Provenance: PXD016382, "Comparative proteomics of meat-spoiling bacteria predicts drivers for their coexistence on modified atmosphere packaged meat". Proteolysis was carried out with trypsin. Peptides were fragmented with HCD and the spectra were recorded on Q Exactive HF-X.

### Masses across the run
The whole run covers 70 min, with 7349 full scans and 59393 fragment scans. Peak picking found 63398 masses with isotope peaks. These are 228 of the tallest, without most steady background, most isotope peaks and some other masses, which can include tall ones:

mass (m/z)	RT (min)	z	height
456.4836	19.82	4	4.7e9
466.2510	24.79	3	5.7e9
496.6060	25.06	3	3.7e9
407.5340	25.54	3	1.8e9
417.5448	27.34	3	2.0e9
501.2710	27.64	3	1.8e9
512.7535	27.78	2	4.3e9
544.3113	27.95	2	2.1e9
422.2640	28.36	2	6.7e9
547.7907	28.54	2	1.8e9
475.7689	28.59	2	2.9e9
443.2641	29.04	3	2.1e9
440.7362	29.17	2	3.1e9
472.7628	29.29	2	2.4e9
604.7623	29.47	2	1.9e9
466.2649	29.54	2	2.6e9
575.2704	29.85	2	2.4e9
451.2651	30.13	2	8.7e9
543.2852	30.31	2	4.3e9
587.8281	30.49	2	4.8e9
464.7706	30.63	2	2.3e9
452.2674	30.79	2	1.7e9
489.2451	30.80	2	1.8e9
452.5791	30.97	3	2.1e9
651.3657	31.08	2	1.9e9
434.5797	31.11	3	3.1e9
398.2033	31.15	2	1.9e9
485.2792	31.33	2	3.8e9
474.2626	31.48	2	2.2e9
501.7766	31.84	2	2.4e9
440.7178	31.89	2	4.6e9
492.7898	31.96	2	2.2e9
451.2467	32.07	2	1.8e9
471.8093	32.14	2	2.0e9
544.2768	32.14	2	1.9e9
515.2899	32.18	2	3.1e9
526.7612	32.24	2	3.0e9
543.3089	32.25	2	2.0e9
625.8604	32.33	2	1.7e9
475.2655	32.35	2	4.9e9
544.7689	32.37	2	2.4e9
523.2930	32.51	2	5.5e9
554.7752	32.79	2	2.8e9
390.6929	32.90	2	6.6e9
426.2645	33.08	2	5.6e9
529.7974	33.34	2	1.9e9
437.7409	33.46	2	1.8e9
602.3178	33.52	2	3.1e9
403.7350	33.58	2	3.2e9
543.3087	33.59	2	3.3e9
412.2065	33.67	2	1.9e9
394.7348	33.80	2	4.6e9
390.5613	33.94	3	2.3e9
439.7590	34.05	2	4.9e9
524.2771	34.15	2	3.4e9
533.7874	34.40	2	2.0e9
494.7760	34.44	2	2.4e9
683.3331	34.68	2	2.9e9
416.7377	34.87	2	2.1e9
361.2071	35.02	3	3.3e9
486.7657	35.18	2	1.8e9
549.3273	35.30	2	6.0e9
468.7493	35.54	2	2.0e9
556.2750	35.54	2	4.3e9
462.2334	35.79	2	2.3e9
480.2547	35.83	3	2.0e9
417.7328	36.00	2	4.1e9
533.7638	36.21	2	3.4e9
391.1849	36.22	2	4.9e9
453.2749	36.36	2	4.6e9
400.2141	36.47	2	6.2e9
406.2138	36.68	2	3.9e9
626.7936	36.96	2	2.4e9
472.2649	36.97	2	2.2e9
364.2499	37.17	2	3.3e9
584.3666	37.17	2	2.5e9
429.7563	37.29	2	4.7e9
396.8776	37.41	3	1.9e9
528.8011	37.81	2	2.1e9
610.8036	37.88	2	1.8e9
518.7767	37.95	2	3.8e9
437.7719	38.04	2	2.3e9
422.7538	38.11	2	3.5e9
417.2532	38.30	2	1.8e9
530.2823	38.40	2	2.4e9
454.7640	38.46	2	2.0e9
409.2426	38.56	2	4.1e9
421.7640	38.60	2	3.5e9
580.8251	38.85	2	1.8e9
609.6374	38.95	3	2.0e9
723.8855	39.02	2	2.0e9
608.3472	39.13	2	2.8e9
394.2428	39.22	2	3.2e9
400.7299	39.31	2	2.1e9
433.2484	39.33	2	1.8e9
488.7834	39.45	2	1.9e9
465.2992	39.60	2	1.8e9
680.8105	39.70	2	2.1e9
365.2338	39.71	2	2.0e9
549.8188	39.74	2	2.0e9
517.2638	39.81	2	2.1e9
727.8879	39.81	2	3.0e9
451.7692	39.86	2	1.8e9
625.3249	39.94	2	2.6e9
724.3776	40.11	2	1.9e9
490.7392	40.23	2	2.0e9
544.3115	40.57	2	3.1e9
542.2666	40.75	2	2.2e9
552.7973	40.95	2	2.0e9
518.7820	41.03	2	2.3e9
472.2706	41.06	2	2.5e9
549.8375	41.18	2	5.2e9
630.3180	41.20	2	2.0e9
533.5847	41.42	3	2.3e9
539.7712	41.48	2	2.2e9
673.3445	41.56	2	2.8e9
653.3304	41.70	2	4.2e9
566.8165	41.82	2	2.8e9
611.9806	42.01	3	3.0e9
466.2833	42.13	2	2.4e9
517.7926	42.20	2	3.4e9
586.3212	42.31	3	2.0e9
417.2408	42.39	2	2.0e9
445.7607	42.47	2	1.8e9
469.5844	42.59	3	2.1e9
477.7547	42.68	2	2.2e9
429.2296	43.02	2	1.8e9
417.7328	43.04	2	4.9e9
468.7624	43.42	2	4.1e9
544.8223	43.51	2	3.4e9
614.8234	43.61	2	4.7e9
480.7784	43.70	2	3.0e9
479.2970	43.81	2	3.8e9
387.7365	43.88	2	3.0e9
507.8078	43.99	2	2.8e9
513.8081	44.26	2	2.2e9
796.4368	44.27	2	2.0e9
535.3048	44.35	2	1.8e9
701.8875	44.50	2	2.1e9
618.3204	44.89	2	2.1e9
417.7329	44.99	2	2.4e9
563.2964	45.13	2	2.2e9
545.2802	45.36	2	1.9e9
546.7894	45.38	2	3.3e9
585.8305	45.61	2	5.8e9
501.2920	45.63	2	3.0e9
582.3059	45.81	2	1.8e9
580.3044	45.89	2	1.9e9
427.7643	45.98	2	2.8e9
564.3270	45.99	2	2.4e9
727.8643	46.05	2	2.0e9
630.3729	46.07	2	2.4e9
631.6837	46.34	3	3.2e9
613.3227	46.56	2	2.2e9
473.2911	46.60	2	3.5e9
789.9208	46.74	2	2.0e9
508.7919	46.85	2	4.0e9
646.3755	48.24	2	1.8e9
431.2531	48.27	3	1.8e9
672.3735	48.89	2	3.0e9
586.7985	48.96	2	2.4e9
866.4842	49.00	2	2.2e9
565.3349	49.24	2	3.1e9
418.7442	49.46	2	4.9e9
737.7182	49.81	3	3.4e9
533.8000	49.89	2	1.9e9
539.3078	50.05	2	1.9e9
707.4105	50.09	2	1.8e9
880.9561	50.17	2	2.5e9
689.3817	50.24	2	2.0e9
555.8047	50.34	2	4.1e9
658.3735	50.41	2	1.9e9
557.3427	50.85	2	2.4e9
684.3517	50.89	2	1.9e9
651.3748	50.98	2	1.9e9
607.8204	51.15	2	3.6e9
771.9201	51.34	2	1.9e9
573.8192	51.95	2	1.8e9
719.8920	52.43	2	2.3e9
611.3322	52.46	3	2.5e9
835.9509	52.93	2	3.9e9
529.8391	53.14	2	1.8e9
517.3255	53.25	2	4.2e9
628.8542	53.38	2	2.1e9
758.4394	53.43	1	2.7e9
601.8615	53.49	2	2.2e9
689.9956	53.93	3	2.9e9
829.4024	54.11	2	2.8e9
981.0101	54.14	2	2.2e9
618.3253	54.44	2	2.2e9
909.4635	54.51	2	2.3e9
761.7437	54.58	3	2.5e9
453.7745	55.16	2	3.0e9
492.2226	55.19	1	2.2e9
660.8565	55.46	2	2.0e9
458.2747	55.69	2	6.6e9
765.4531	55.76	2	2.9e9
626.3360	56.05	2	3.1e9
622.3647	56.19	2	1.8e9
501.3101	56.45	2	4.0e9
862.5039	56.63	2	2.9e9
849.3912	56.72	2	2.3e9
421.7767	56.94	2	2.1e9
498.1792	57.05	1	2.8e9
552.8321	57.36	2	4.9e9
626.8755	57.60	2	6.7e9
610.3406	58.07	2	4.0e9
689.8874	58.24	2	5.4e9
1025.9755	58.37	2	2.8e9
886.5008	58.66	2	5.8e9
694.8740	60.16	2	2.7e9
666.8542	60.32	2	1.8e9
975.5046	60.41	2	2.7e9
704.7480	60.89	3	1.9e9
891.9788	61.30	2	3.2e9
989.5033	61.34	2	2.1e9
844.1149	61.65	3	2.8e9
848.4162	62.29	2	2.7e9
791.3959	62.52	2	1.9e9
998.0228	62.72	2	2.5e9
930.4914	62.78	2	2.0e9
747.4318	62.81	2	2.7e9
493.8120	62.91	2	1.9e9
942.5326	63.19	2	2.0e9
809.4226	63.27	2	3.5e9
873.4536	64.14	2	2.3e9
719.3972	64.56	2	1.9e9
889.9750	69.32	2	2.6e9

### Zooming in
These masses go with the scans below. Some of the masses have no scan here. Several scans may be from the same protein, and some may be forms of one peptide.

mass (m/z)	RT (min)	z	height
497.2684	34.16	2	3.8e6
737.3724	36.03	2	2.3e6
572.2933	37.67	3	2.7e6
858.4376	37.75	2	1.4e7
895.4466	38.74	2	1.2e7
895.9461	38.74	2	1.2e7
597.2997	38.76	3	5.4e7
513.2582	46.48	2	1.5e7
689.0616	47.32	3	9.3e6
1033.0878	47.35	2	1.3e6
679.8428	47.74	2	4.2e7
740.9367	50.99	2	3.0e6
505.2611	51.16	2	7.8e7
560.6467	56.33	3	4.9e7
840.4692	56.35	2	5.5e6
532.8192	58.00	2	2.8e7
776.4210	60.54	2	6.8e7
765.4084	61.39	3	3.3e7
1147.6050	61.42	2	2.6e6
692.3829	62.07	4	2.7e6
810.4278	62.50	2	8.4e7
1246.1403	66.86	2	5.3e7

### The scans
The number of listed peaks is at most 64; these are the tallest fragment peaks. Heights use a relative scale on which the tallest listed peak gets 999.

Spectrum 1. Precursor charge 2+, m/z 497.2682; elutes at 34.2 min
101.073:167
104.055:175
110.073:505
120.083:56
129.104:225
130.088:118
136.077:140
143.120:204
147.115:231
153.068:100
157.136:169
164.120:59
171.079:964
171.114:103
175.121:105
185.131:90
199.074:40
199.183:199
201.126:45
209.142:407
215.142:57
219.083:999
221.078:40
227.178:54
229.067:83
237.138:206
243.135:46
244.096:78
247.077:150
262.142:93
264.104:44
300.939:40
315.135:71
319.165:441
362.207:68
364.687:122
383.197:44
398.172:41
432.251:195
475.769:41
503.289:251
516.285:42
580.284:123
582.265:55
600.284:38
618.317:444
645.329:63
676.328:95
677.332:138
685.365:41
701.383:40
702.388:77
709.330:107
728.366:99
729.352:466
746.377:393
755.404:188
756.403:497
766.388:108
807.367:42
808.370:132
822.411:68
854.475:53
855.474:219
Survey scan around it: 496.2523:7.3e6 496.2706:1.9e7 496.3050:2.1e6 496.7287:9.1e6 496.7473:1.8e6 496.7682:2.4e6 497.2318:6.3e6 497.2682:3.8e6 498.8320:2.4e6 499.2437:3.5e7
Best match: GLLEAM[Oxidation]ASGK isolated at M+1
Chance of being right: 0.75
Not ruled out: other (0.25)
Protein: Tyrosine--tRNA ligase (tyrS, A0ABM9V5M6), if the peptide is right
What each peak is: imm M 104.055; y1-H2O 129.104; y1-NH3 130.088; a2 143.120; y1 147.115; b2 171.114; y4 362.207; y6-CH4SO 516.285; y6 580.284; y7-CH4SO 645.329; y7 709.330; y8 822.411

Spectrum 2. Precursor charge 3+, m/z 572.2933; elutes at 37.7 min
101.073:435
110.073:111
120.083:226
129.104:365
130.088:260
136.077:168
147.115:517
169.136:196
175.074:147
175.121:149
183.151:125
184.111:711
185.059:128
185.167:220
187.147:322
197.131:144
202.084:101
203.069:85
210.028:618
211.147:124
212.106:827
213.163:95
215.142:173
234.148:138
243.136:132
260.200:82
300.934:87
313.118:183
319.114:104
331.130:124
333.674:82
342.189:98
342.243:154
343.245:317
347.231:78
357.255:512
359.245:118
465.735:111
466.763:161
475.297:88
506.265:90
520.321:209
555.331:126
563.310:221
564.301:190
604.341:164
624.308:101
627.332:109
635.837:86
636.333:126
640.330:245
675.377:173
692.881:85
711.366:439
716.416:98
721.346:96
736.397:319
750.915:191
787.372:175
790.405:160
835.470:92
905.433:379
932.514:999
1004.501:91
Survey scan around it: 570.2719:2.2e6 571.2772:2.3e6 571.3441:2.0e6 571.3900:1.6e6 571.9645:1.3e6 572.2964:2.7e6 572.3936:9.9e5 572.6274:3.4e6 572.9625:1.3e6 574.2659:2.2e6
Best match: FVHGQAAVDDAEQLSK
Chance of being right: 0.99
Protein: Tyrosine--tRNA ligase (tyrS, A0ABM9V5M6)
What each peak is: imm Q 101.073; imm H 110.073; imm F 120.083; y1-H2O 129.104; y1-NH3 130.088; y1 147.115; y2 234.148; y3 347.231; y4 475.297; y5 604.341; b6 640.330; y6 675.377; b7 711.366; y7 790.405; y8 905.433; y9 1004.501

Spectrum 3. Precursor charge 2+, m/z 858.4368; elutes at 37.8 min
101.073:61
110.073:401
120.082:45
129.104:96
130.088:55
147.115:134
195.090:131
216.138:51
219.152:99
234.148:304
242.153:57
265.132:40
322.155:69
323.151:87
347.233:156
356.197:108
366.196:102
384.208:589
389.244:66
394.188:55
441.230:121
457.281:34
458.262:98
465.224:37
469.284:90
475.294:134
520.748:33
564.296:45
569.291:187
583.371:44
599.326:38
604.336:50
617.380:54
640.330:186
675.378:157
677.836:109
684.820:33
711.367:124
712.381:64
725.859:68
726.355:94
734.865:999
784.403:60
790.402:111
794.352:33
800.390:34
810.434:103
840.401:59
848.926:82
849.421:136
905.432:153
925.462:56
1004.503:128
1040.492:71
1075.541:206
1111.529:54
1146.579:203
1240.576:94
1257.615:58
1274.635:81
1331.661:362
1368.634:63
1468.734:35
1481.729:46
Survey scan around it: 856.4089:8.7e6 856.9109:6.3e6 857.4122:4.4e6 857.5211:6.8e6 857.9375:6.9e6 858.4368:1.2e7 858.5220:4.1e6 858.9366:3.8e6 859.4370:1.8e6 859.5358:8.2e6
Best match: FVHGQAAVDDAEQLSK isolated at M+1
Chance of being right: 0.99
Protein: Tyrosine--tRNA ligase (tyrS, A0ABM9V5M6)
What each peak is: imm Q 101.073; imm H 110.073; imm F 120.082; y1-H2O 129.104; y1-NH3 130.088; y1 147.115; HG internal 195.090; y2-H2O 216.138; a2 219.152; y2 234.148; QL internal 242.153; HGQ internal 323.151; y3 347.233; b3-H2O 366.196; b3 384.208; HGQA internal 394.188; b4 441.230; y4-H2O 457.281; y4-NH3 458.262; y4 475.294; b10(2+) 520.748; b5 569.291; y5 604.336; b6 640.330; y6 675.378; b13(2+) 684.820; b7 711.367; y14-H2O(2+) 725.859; y14-NH3(2+) 726.355; y14(2+) 734.865; y15(2+) 784.403; y7 790.402; b8 810.434; parent-H2O(2+) 848.926; parent-NH3(2+) 849.421; y8 905.432; b9 925.462; y9 1004.503; b10 1040.492; y10 1075.541; b11 1111.529; y11 1146.579; b12 1240.576; y12-NH3 1257.615; y12 1274.635; y13 1331.661; b13 1368.634; y14 1468.734; b14 1481.729

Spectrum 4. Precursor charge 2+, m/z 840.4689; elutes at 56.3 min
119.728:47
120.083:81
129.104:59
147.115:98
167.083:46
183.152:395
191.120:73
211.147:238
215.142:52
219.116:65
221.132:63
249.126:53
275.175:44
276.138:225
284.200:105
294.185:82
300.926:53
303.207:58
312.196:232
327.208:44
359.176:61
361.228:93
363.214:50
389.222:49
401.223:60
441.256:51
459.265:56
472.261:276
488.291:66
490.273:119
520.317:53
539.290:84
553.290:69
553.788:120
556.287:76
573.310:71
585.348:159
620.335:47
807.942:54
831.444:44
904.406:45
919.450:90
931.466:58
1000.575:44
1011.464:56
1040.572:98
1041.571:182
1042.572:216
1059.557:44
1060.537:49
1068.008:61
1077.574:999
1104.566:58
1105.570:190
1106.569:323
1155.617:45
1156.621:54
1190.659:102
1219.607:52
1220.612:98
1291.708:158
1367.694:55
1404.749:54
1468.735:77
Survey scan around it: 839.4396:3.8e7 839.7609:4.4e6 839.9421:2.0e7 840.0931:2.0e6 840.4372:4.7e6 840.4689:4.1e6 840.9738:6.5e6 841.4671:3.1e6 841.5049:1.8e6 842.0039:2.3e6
Best match: AFGLTIPLMTDSTGKK
Chance of being right: 0.90
Protein: Tyrosine--tRNA ligase (tyrS, A0ABM9V5M6)
What each peak is: imm F 120.083; y1-H2O 129.104; y1 147.115; a2 191.120; b2 219.116; b3 276.138; TIP-H2O internal 294.185; TIP internal 312.196; a4 361.228; b4 389.222; b5-H2O 472.261; b5 490.273; y5 520.317; y10(2+) 539.290; b6-H2O 585.348; y10-H2O 1059.557; y10 1077.574; y11 1190.659; y12 1291.708

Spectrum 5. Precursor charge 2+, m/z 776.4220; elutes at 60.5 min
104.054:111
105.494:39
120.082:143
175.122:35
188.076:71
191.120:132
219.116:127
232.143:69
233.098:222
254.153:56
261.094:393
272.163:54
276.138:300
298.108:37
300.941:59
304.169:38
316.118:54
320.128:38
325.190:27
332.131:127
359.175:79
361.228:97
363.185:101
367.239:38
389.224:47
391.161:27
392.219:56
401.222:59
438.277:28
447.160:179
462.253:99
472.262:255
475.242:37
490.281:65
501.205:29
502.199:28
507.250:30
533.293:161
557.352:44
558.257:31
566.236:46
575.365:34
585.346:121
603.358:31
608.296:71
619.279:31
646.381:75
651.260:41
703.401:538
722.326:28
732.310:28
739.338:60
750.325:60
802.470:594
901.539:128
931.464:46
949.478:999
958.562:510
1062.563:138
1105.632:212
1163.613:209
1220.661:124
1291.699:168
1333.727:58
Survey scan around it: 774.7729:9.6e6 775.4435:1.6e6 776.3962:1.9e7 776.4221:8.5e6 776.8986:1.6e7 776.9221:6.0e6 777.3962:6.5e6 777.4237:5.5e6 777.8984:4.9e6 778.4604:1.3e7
Compared with scan 4, the neutral mass is about 128.09 Da lighter. Shared peaks include scan 4's b2, b3 and b4. Moved by the same mass, divided by the ion's charge: scan 4's y5 to 392.219 (y4 here), y10 to 949.478 (y9 here), y10(2+) to 475.242 (y9(2+) here), y11 to 1062.563 (y10 here), y12 to 1163.613 (y11 here).
Best match: AFGLTIPLMTDSTGK
Chance of being right: 0.99
Protein: Tyrosine--tRNA ligase (tyrS, A0ABM9V5M6)
What each peak is: imm M 104.054; imm F 120.082; a2 191.120; b2 219.116; GLT-H2O internal 254.153; GLT internal 272.163; b3 276.138; a4 361.228; b4 389.224; y4 392.219; b5-H2O 472.262; y9(2+) 475.242; y5 507.250; a6 575.365; b6-H2O 585.346; b6 603.358; y6 608.296; y7 739.338; y9-H2O 931.464; y9 949.478; y10 1062.563; y11 1163.613; y13 1333.727
Probably mixed in: MEADFGVVGLAVMGR (2+, m/z 776.39): y1 175.122; y2 232.143; b2 261.094; b3 332.131; y3 363.185; b4 447.160; y4 462.253; y5 533.293; y6 646.381; y7 703.401; b7 750.325; y8 802.470; y9 901.539; y10 958.562; y11 1105.632; y12 1220.661; y13 1291.699

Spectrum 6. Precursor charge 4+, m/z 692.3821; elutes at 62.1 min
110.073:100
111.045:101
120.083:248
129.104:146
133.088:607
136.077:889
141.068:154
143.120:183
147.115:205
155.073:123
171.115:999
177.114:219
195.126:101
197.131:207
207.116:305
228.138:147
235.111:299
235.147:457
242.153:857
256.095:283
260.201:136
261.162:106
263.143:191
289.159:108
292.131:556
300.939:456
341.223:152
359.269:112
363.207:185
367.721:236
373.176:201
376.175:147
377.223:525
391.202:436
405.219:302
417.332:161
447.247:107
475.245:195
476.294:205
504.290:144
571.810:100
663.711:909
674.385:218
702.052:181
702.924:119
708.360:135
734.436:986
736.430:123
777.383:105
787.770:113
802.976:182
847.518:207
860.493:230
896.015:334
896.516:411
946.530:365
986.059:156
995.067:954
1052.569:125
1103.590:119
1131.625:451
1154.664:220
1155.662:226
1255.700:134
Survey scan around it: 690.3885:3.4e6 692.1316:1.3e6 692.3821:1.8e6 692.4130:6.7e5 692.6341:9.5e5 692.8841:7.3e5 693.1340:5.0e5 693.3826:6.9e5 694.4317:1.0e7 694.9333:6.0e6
Best match: IGAYVGTDPTADSLHLGHLIPFMVLK isolated at M+1
Chance of being right: 0.99
Protein: Tyrosine--tRNA ligase (tyrS, A0ABM9V5M6)
What each peak is: imm H 110.073; imm F 120.083; y1-H2O 129.104; imm Y 136.077; a2 143.120; y1 147.115; b2 171.115; AY-CO internal 207.116; AY internal 235.111; YV-CO internal 235.147; b3 242.153; y2 260.201; YV internal 263.143; GAY internal 292.131; y3 359.269; y6(2+) 367.721; VGTD internal 373.176; PFM internal 376.175; a4 377.223; GAYV internal 391.202; b4 405.219; PFMV internal 475.245; a5 476.294; b5 504.290; y18(3+) 663.711; y19(3+) 702.052; y12(2+) 702.924; y6 734.436; b8 777.383; y22(3+) 787.770; y14(2+) 802.976; y7 847.518; y15(2+) 860.493; y16(2+) 896.015; y16(2+)+i 896.516; y17(2+) 946.530; y18-H2O(2+) 986.059; y18(2+) 995.067; y19(2+) 1052.569; y21(2+) 1131.625

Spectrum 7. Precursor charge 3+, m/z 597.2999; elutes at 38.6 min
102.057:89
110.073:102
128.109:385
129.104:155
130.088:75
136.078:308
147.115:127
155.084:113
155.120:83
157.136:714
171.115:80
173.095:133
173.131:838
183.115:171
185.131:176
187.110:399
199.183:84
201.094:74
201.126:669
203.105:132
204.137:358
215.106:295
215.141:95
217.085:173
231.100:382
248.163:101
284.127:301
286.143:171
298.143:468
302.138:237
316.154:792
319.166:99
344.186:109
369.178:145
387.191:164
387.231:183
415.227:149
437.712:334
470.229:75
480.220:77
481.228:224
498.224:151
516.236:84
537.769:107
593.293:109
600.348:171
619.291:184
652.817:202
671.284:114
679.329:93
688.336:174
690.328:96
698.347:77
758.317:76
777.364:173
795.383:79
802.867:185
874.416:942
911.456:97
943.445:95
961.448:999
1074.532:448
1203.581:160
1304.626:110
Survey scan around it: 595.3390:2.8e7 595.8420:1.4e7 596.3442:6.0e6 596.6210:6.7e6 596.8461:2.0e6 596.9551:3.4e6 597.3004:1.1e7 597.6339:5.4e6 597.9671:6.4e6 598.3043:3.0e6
Best match: VTDVATEISPSAHYDGK
Chance of being right: 0.99
Protein: Tyrosine--tRNA ligase (tyrS, A0ABM9V5M6)
What each peak is: imm E 102.057; imm H 110.073; y1-H2O 129.104; y1-NH3 130.088; imm Y 136.078; y1 147.115; AT-H2O internal 155.084; VA internal 171.115; AT internal 173.095; a2 173.131; b2-H2O 183.115; y2-NH3 187.110; b2 201.126; TE-CO internal 203.105; y2 204.137; DV internal 215.106; TD internal 217.085; TE internal 231.100; DVA internal 286.143; b3-H2O 298.143; y3-NH3 302.138; b3 316.154; y3 319.166; TEI internal 344.186; TDVA internal 387.191; a4 387.231; b4 415.227; y8(2+) 437.712; y9(2+) 481.228; y10(2+) 537.769; y11-H2O(2+) 593.293; y5 619.291; y12(2+) 652.817; PSAHYD internal 671.284; y13-H2O(2+) 679.329; y13(2+) 688.336; y6 690.328; b7-H2O 698.347; y7 777.364; y15(2+) 795.383; y8 874.416; y9-H2O 943.445; y9 961.448; y10 1074.532; y11 1203.581; y12 1304.626

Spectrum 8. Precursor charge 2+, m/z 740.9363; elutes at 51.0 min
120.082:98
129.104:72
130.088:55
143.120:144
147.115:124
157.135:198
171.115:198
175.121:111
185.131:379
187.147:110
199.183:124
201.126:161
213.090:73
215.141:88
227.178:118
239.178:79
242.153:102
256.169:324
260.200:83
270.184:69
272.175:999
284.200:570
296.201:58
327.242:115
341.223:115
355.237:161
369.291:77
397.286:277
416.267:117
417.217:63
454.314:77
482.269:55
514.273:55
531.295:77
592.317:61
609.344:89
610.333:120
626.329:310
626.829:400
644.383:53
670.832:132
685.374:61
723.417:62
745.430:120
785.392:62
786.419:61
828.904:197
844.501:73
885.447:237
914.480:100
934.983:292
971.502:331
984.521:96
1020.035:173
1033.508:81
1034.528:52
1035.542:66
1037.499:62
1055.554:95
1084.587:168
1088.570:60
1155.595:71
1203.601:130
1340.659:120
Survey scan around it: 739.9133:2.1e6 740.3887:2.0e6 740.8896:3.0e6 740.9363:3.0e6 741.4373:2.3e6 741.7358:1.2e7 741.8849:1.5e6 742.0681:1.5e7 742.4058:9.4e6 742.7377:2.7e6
Best match: AVIIIGGATGAIGDPR
Chance of being right: 0.99
Protein: Tyrosine--tRNA ligase (tyrS, A0ABM9V5M6)
What each peak is: a2 143.120; b2 171.115; y1 175.121; GAI internal 242.153; y2 272.175; b3 284.200; IIGG internal 341.223; a4 369.291; b4 397.286; y6-H2O 610.333; y7 685.374; y8 786.419; y10 914.480; y11 971.502; y12 1084.587

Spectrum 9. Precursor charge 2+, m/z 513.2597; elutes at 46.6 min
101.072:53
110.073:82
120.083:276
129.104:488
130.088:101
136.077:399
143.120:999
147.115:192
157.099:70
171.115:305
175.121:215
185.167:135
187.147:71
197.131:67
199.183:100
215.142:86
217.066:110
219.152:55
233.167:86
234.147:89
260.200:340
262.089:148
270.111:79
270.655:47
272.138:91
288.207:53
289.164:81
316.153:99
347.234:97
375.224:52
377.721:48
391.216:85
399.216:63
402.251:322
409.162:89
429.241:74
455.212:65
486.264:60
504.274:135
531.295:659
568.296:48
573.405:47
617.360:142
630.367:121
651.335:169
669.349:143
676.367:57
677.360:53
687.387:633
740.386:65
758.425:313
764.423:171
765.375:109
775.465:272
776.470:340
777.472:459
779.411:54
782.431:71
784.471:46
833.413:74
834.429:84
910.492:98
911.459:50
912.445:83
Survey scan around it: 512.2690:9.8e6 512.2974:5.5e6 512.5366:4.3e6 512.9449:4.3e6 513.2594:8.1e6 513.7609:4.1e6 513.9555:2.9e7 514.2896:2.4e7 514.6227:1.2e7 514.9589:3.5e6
Best match: M[Oxidation]NFIEDLK
Chance of being right: 0.99
Protein: Tyrosine--tRNA ligase (tyrS, A0ABM9V5M6)
What each peak is: imm F 120.083; y1-H2O 129.104; y1-NH3 130.088; y1 147.115; y2 260.200; b2 262.089; y3 375.224; b3 409.162; y4-H2O 486.264; y4 504.274; y5 617.360; y6 764.423
Probably mixed in: LM[Oxidation]HGLTLAGVELNR (3+, m/z 513.96): y1 175.121; y2 289.164; y3 402.251; b4 455.212; y4 531.295; b5 568.296; y5 630.367; b6 669.349; y6 687.387; y7 758.425; b7 782.431; b9 910.492

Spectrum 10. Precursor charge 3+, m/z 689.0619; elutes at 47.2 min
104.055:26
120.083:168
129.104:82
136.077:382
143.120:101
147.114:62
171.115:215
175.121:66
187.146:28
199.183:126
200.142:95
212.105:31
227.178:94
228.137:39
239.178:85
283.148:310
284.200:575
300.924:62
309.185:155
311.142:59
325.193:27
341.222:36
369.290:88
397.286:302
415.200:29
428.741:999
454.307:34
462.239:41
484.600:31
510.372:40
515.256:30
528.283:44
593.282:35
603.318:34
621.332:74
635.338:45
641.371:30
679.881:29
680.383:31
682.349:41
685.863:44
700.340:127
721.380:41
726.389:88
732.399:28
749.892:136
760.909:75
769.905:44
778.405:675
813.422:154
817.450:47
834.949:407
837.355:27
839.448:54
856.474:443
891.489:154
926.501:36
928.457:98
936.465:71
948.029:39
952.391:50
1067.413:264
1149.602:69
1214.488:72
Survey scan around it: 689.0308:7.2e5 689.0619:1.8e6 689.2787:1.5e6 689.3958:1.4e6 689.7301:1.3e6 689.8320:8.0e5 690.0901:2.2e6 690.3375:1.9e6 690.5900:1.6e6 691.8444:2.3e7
Relative to scan 8, this peptide measures about 584.31 Da heavier. Shared peaks include that scan's b2, b3, b4 and y1. Moved by the same mass: that scan's y2 to 856.474 (y7 here).
Best match: AVIIIGGATGAIGDPRPTTER
Chance of being right: 0.99
Protein: Tyrosine--tRNA ligase (tyrS, A0ABM9V5M6)
What each peak is: a2 143.120; b2 171.115; y1 175.121; II-CO internal 199.183; II internal 227.178; IGG internal 228.137; b3 284.200; IIGG internal 341.222; a4 369.290; b4 397.286; y7(2+) 428.741; b5 510.372; y5 603.318; y12(2+) 635.338; y13(2+) 685.863; y14(2+) 721.380; y15(2+) 749.892; y16(2+) 778.405; y17(2+) 834.949; y7-NH3 839.448; y7 856.474; y18(2+) 891.489; y19(2+) 948.029
Probably mixed in: YFDDDEMWEK (2+, m/z 689.28): y1 147.114; b2 311.142; y3 462.239; y4 593.282; y6 837.355; y8 1067.413; y9 1214.488

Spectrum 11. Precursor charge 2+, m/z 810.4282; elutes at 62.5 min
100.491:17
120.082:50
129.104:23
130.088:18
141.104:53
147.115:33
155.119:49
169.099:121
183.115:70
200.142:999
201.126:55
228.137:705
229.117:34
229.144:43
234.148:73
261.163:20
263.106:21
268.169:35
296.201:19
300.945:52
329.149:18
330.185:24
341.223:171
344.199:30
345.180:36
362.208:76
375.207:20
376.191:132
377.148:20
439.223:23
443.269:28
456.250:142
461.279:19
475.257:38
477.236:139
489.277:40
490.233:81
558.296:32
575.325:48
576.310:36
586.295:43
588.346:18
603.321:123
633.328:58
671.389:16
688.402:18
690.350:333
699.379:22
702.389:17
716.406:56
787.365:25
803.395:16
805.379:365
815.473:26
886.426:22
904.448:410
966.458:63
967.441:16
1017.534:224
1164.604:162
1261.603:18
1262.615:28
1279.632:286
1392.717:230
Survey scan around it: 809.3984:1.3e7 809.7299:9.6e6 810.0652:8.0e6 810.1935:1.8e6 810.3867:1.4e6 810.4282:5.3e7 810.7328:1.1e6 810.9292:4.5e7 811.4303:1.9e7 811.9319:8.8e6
Best match: NIIDFLVDGGVDQSK
Chance of being right: 0.99
Protein: Tyrosine--tRNA ligase (tyrS, A0ABM9V5M6)
What each peak is: imm F 120.082; y1-H2O 129.104; y1-NH3 130.088; y1 147.115; a2 200.142; b2 228.137; y2 234.148; FL internal 261.163; DF internal 263.106; VDGG internal 329.149; b3 341.223; y3-H2O 344.199; y3-NH3 345.180; y3 362.208; IDF internal 376.191; b4-NH3 439.223; b4 456.250; y4 477.236; IIDF internal 489.277; y5-H2O 558.296; a5 575.325; y5 576.310; b5-NH3 586.295; b5 603.321; y6 633.328; y7 690.350; b6-NH3 699.379; b6 716.406; y8-H2O 787.365; y8 805.379; b7 815.473; y9 904.448; y10 1017.534; y11 1164.604; y12-NH3 1262.615; y12 1279.632; y13 1392.717

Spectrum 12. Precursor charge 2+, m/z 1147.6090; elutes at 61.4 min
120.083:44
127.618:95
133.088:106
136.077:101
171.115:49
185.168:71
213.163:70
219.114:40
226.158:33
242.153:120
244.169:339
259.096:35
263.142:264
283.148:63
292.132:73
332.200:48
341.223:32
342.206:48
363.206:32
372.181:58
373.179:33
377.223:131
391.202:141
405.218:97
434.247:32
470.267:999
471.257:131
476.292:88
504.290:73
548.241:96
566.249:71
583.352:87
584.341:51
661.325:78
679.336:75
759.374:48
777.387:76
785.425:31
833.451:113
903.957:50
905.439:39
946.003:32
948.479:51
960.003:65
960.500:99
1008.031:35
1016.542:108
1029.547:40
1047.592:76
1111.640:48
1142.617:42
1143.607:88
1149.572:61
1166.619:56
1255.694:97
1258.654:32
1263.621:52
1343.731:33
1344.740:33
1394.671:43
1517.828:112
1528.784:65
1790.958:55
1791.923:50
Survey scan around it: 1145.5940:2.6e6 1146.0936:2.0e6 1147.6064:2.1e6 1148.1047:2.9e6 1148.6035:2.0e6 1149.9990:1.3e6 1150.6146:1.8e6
Best match: IGAYVGTDPTADSLHLGHLIPF
Chance of being right: 0.90
Protein: Tyrosine--tRNA ligase (tyrS, A0ABM9V5M6)
What each peak is: imm F 120.083; imm Y 136.077; b2 171.115; b3 242.153; y2 263.142; GAY internal 292.132; VGTD internal 373.179; a4 377.223; GAYV internal 391.202; b4 405.218; a5 476.292; b5 504.290; b8-H2O 759.374; b8 777.387; b19(2+) 960.003; b19(2+)+i 960.500; b20(2+) 1016.542; y14 1517.828

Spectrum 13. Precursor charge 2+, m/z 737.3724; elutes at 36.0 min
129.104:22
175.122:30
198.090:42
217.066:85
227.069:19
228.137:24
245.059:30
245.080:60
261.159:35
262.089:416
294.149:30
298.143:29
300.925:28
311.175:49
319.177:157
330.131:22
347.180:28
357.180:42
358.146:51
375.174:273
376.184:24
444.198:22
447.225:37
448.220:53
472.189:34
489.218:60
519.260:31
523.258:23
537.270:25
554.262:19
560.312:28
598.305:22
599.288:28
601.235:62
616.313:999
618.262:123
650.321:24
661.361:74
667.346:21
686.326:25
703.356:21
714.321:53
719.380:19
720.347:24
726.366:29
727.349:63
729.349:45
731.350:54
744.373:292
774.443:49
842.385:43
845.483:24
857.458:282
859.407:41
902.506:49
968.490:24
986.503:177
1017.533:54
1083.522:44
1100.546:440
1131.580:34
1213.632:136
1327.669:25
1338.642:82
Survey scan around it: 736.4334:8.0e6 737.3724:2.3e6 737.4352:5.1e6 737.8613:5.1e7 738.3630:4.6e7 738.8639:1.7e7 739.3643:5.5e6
Best match: EDVNNGAITINGEK
Chance of being right: 0.90
Protein: Tyrosine--tRNA ligase (tyrS, A0ABM9V5M6)
What each peak is: y1-H2O 129.104; b2-H2O 227.069; b2 245.080; y4 447.225; y5 560.312; y6 661.361; y7 774.443; y8 845.483; y9 902.506; y13-NH3 1327.669
Probably mixed in: M[Oxidation]NLNELQPAEGSR (2+, m/z 737.86): y1 175.122; b2 262.089; y3 319.177; b3 375.174; y4 448.220; b4 489.218; y5 519.260; y6 616.313; b5 618.262; b6 731.350; y7 744.373; y8 857.458; b7 859.407; y9 986.503; y10 1100.546; y11 1213.632

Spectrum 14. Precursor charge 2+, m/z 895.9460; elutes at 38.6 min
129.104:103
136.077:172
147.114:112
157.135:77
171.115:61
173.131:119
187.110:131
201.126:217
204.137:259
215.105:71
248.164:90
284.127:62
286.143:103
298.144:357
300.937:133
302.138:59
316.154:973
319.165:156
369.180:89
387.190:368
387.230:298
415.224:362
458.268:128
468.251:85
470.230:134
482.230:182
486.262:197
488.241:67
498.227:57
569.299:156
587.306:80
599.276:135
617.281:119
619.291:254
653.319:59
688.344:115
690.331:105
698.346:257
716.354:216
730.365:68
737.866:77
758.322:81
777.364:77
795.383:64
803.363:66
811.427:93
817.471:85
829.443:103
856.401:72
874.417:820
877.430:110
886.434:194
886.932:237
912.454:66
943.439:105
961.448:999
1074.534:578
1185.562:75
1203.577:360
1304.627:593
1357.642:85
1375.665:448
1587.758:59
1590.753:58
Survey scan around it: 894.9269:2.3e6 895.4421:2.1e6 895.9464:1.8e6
Best match: VTDVATEISPSAHYDGK isolated at M+1
Chance of being right: 0.99
Protein: Tyrosine--tRNA ligase (tyrS, A0ABM9V5M6)
What each peak is: y1-H2O 129.104; imm Y 136.077; y1 147.114; VA internal 171.115; a2 173.131; y2-NH3 187.110; b2 201.126; y2 204.137; DV internal 215.105; DVA internal 286.143; b3-H2O 298.144; y3-NH3 302.138; b3 316.154; y3 319.165; TDVA internal 387.190; a4 387.230; b4 415.224; a5 458.268; b5-H2O 468.251; y4 482.230; b5 486.262; b6-H2O 569.299; b6 587.306; y5 619.291; y6 690.331; b7-H2O 698.346; b7 716.354; y14(2+) 737.866; y7 777.364; y15(2+) 795.383; b8-H2O 811.427; b8 829.443; y8-H2O 856.401; y8 874.417; parent-H2O(2+) 886.434; parent-NH3(2+) 886.932; y9-H2O 943.439; y9 961.448; y10 1074.534; y11-H2O 1185.562; y11 1203.577; y12 1304.627; y13 1375.665

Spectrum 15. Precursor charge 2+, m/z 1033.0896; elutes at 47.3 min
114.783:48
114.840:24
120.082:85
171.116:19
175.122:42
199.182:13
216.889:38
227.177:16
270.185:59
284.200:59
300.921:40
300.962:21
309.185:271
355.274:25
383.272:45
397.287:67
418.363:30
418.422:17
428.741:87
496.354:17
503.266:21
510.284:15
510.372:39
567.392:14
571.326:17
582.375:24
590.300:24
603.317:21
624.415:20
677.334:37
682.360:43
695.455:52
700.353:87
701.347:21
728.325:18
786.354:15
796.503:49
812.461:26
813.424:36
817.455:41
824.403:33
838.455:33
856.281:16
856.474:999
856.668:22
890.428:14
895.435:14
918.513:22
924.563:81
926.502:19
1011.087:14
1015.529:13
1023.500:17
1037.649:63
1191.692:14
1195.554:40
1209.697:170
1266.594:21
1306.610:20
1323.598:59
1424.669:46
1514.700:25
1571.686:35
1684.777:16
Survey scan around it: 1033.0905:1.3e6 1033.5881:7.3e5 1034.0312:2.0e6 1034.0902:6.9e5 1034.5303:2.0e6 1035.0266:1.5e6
The same neutral mass as scan 10, at another charge and at about the same time. Recurring here: scan 10's b2, b3, b4, b5, y1, y5 and y7.
Best match: AVIIIGGATGAIGDPRPTTER
Chance of being right: 0.99
Protein: Tyrosine--tRNA ligase (tyrS, A0ABM9V5M6)
What each peak is: b2 171.116; y1 175.122; II-CO internal 199.182; II internal 227.177; b3 284.200; b4 397.287; b5 510.372; b6 567.392; y5 603.317; b7 624.415; PRPTTE internal 682.360; b8 695.455; b9 796.503; y7 856.474; b11 924.563; b12 1037.649; b14-H2O 1191.692; b14 1209.697
Probably mixed in: IGVIIM[Oxidation]TGAGDQAFSSGGNQK (2+, m/z 1034.03): b3 270.185; b4 383.272; b5 496.354; y5 503.266; y6 590.300; y7 677.334; y8 824.403; y9 895.435; y10 1023.500; y12 1195.554; y13 1266.594; y16 1571.686; y17 1684.777

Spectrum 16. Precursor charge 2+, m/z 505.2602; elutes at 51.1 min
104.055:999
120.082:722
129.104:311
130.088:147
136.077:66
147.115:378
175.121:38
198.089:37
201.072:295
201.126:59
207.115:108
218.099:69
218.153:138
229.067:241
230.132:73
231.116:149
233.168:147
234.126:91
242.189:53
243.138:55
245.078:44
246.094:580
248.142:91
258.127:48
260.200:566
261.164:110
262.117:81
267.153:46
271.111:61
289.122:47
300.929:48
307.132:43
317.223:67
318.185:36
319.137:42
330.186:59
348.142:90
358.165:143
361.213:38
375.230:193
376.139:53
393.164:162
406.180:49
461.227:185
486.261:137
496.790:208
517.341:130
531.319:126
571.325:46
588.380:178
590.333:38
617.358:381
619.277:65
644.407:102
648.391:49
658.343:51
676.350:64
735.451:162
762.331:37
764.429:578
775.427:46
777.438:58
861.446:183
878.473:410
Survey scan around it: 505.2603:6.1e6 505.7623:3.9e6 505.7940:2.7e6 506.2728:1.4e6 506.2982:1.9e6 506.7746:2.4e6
Compared with scan 9, the neutral mass is about 16.00 Da lighter. The peaks in common include that scan's y1, y2, y3, y5 and y6. Moved by the same mass: that scan's b2 to 246.094, b3 to 393.164.
Best match: MNFIEDLK
Chance of being right: 0.99
Protein: Tyrosine--tRNA ligase (tyrS, A0ABM9V5M6)
What each peak is: imm M 104.055; imm F 120.082; y1-H2O 129.104; y1-NH3 130.088; y1 147.115; a2 218.099; b2-NH3 229.067; FI-CO internal 233.168; y2-H2O 242.189; IE internal 243.138; ED internal 245.078; b2 246.094; y2 260.200; FI internal 261.164; IED internal 358.165; y3 375.230; b3-NH3 376.139; b3 393.164; y4-H2O 486.261; y5 617.358; y6 764.429; y7-NH3 861.446; y7 878.473

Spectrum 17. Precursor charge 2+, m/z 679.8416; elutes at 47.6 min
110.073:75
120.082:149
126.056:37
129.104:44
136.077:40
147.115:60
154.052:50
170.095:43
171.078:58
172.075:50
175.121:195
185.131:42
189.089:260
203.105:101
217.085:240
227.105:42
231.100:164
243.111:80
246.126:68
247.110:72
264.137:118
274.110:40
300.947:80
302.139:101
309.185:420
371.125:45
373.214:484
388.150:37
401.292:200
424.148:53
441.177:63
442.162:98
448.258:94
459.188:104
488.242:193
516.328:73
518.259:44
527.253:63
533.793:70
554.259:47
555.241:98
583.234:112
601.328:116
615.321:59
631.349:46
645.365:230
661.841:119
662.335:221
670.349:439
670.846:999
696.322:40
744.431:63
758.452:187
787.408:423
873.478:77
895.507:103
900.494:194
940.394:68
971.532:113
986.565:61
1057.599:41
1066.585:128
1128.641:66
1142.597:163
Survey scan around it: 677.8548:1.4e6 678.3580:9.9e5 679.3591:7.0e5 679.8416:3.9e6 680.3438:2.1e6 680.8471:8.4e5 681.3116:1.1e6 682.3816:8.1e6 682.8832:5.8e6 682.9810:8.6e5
Best match: SEGNAIWLDPEK
Chance of being right: 0.99
Protein: Tyrosine--tRNA ligase (tyrS, A0ABM9V5M6)
What each peak is: y1-H2O 129.104; y1 147.115; a2 189.089; b2 217.085; GNA internal 243.111; b3 274.110; b4-NH3 371.125; y3 373.214; b4 388.150; b5-H2O 441.177; b5-NH3 442.162; b5 459.188; y4 488.242; b6-H2O 554.259; y5 601.328; y6 787.408; y7 900.494; y8 971.532; y10 1142.597
Probably mixed in: TEAALELIQQDK (2+, m/z 679.87): b2 231.100; b3 302.139; y4 518.259; y5 631.349; y6 744.431; y7 873.478; y8 986.565; y9 1057.599; y10 1128.641

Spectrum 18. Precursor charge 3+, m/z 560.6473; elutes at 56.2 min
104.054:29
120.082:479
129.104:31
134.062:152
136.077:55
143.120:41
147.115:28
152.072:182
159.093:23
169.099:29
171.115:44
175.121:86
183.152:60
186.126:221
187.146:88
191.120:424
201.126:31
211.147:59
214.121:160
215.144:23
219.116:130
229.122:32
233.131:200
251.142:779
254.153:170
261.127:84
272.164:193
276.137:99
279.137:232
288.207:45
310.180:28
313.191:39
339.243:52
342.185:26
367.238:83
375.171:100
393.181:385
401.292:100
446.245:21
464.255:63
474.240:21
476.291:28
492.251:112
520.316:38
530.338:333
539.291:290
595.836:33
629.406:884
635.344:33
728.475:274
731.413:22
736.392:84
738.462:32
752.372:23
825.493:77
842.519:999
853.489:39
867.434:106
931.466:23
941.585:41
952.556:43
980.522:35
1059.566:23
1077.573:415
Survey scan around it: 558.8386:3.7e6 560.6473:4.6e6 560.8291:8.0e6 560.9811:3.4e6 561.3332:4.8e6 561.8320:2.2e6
The same neutral mass as scan 4, at another charge and at about the same time. The peaks in common include that scan's b2, b3, y1, y5, y10 and y10(2+).
Best match: AFGLTIPLMTDSTGKK
Chance of being right: 0.99
Protein: Tyrosine--tRNA ligase (tyrS, A0ABM9V5M6)
What each peak is: imm M 104.054; imm F 120.082; y1-H2O 129.104; y1 147.115; a2 191.120; b2 219.116; GLT-H2O internal 254.153; GLT internal 272.164; b3 276.137; y5 520.316; y10(2+) 539.291; y11(2+) 595.836; y6 635.344; y14(2+) 731.413; y7 736.392; y8 867.434; y9 980.522; y10-H2O 1059.566; y10 1077.573

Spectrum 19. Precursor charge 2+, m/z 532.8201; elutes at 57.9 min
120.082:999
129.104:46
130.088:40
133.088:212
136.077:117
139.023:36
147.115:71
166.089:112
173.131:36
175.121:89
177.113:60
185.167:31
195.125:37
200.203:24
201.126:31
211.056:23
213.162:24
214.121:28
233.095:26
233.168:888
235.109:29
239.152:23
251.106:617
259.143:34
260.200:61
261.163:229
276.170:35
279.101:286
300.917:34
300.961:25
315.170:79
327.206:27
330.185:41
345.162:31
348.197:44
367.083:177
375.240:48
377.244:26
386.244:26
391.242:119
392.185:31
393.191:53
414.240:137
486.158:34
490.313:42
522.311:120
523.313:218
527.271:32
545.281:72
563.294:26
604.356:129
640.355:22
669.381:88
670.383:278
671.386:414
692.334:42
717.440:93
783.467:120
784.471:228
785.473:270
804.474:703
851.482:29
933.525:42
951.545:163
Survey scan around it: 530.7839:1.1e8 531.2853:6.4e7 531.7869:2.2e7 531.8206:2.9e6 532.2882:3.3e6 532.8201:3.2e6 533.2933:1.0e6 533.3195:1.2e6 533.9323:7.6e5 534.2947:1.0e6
Best match: LFSINVMLK
Chance of being right: 0.99
Protein: Tyrosine--tRNA ligase (tyrS, A0ABM9V5M6)
What each peak is: imm F 120.082; y1-H2O 129.104; y1-NH3 130.088; y1 147.115; SI-CO internal 173.131; SI internal 201.126; NV internal 214.121; a2 233.168; FS internal 235.109; y2 260.200; b2 261.163; SIN internal 315.170; INV internal 327.206; b3-H2O 330.185; NVM internal 345.162; b3 348.197; y3 391.242; SINV internal 414.240; y4 490.313; y5 604.356; y6 717.440; y7 804.474; y8-H2O 933.525; y8 951.545

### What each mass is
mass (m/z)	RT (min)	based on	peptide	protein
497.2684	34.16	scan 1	GLLEAM[Oxidation]ASGK isolated at M+1 (uncertain)	tyrS, if the peptide is right
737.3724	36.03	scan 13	EDVNNGAITINGEK	tyrS
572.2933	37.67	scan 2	FVHGQAAVDDAEQLSK	tyrS
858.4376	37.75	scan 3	FVHGQAAVDDAEQLSK isolated at M+1	tyrS
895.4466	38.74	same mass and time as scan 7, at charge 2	VTDVATEISPSAHYDGK	tyrS
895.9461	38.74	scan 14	VTDVATEISPSAHYDGK isolated at M+1	tyrS
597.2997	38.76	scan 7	VTDVATEISPSAHYDGK	tyrS
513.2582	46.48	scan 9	M[Oxidation]NFIEDLK	tyrS
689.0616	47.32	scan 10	AVIIIGGATGAIGDPRPTTER	tyrS
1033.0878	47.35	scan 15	AVIIIGGATGAIGDPRPTTER	tyrS
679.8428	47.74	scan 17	SEGNAIWLDPEK	tyrS
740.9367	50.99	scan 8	AVIIIGGATGAIGDPR	tyrS
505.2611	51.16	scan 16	MNFIEDLK	tyrS
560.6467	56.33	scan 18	AFGLTIPLMTDSTGKK	tyrS
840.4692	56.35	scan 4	AFGLTIPLMTDSTGKK	tyrS
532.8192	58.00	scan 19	LFSINVMLK	tyrS
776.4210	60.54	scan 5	AFGLTIPLMTDSTGK	tyrS
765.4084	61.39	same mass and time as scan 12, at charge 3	IGAYVGTDPTADSLHLGHLIPF	tyrS
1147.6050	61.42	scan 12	IGAYVGTDPTADSLHLGHLIPF	tyrS
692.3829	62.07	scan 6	IGAYVGTDPTADSLHLGHLIPFMVLK isolated at M+1	tyrS
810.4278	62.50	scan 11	NIIDFLVDGGVDQSK	tyrS
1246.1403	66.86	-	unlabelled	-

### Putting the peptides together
- Scans 2, 3, 4, 5, 6, 7, 8, 9, 10, 11, 12, 13, 14, 15, 16, 17, 18 and 19: 13 peptides of Tyrosine--tRNA ligase (tyrS, A0ABM9V5M6). These scans cover residues 1-8, 31-56, 65-85, 137-145, 211-226, 230-241, 301-316, 349-363 and 368-398 of its 415 residues. Scan 1 may belong here too.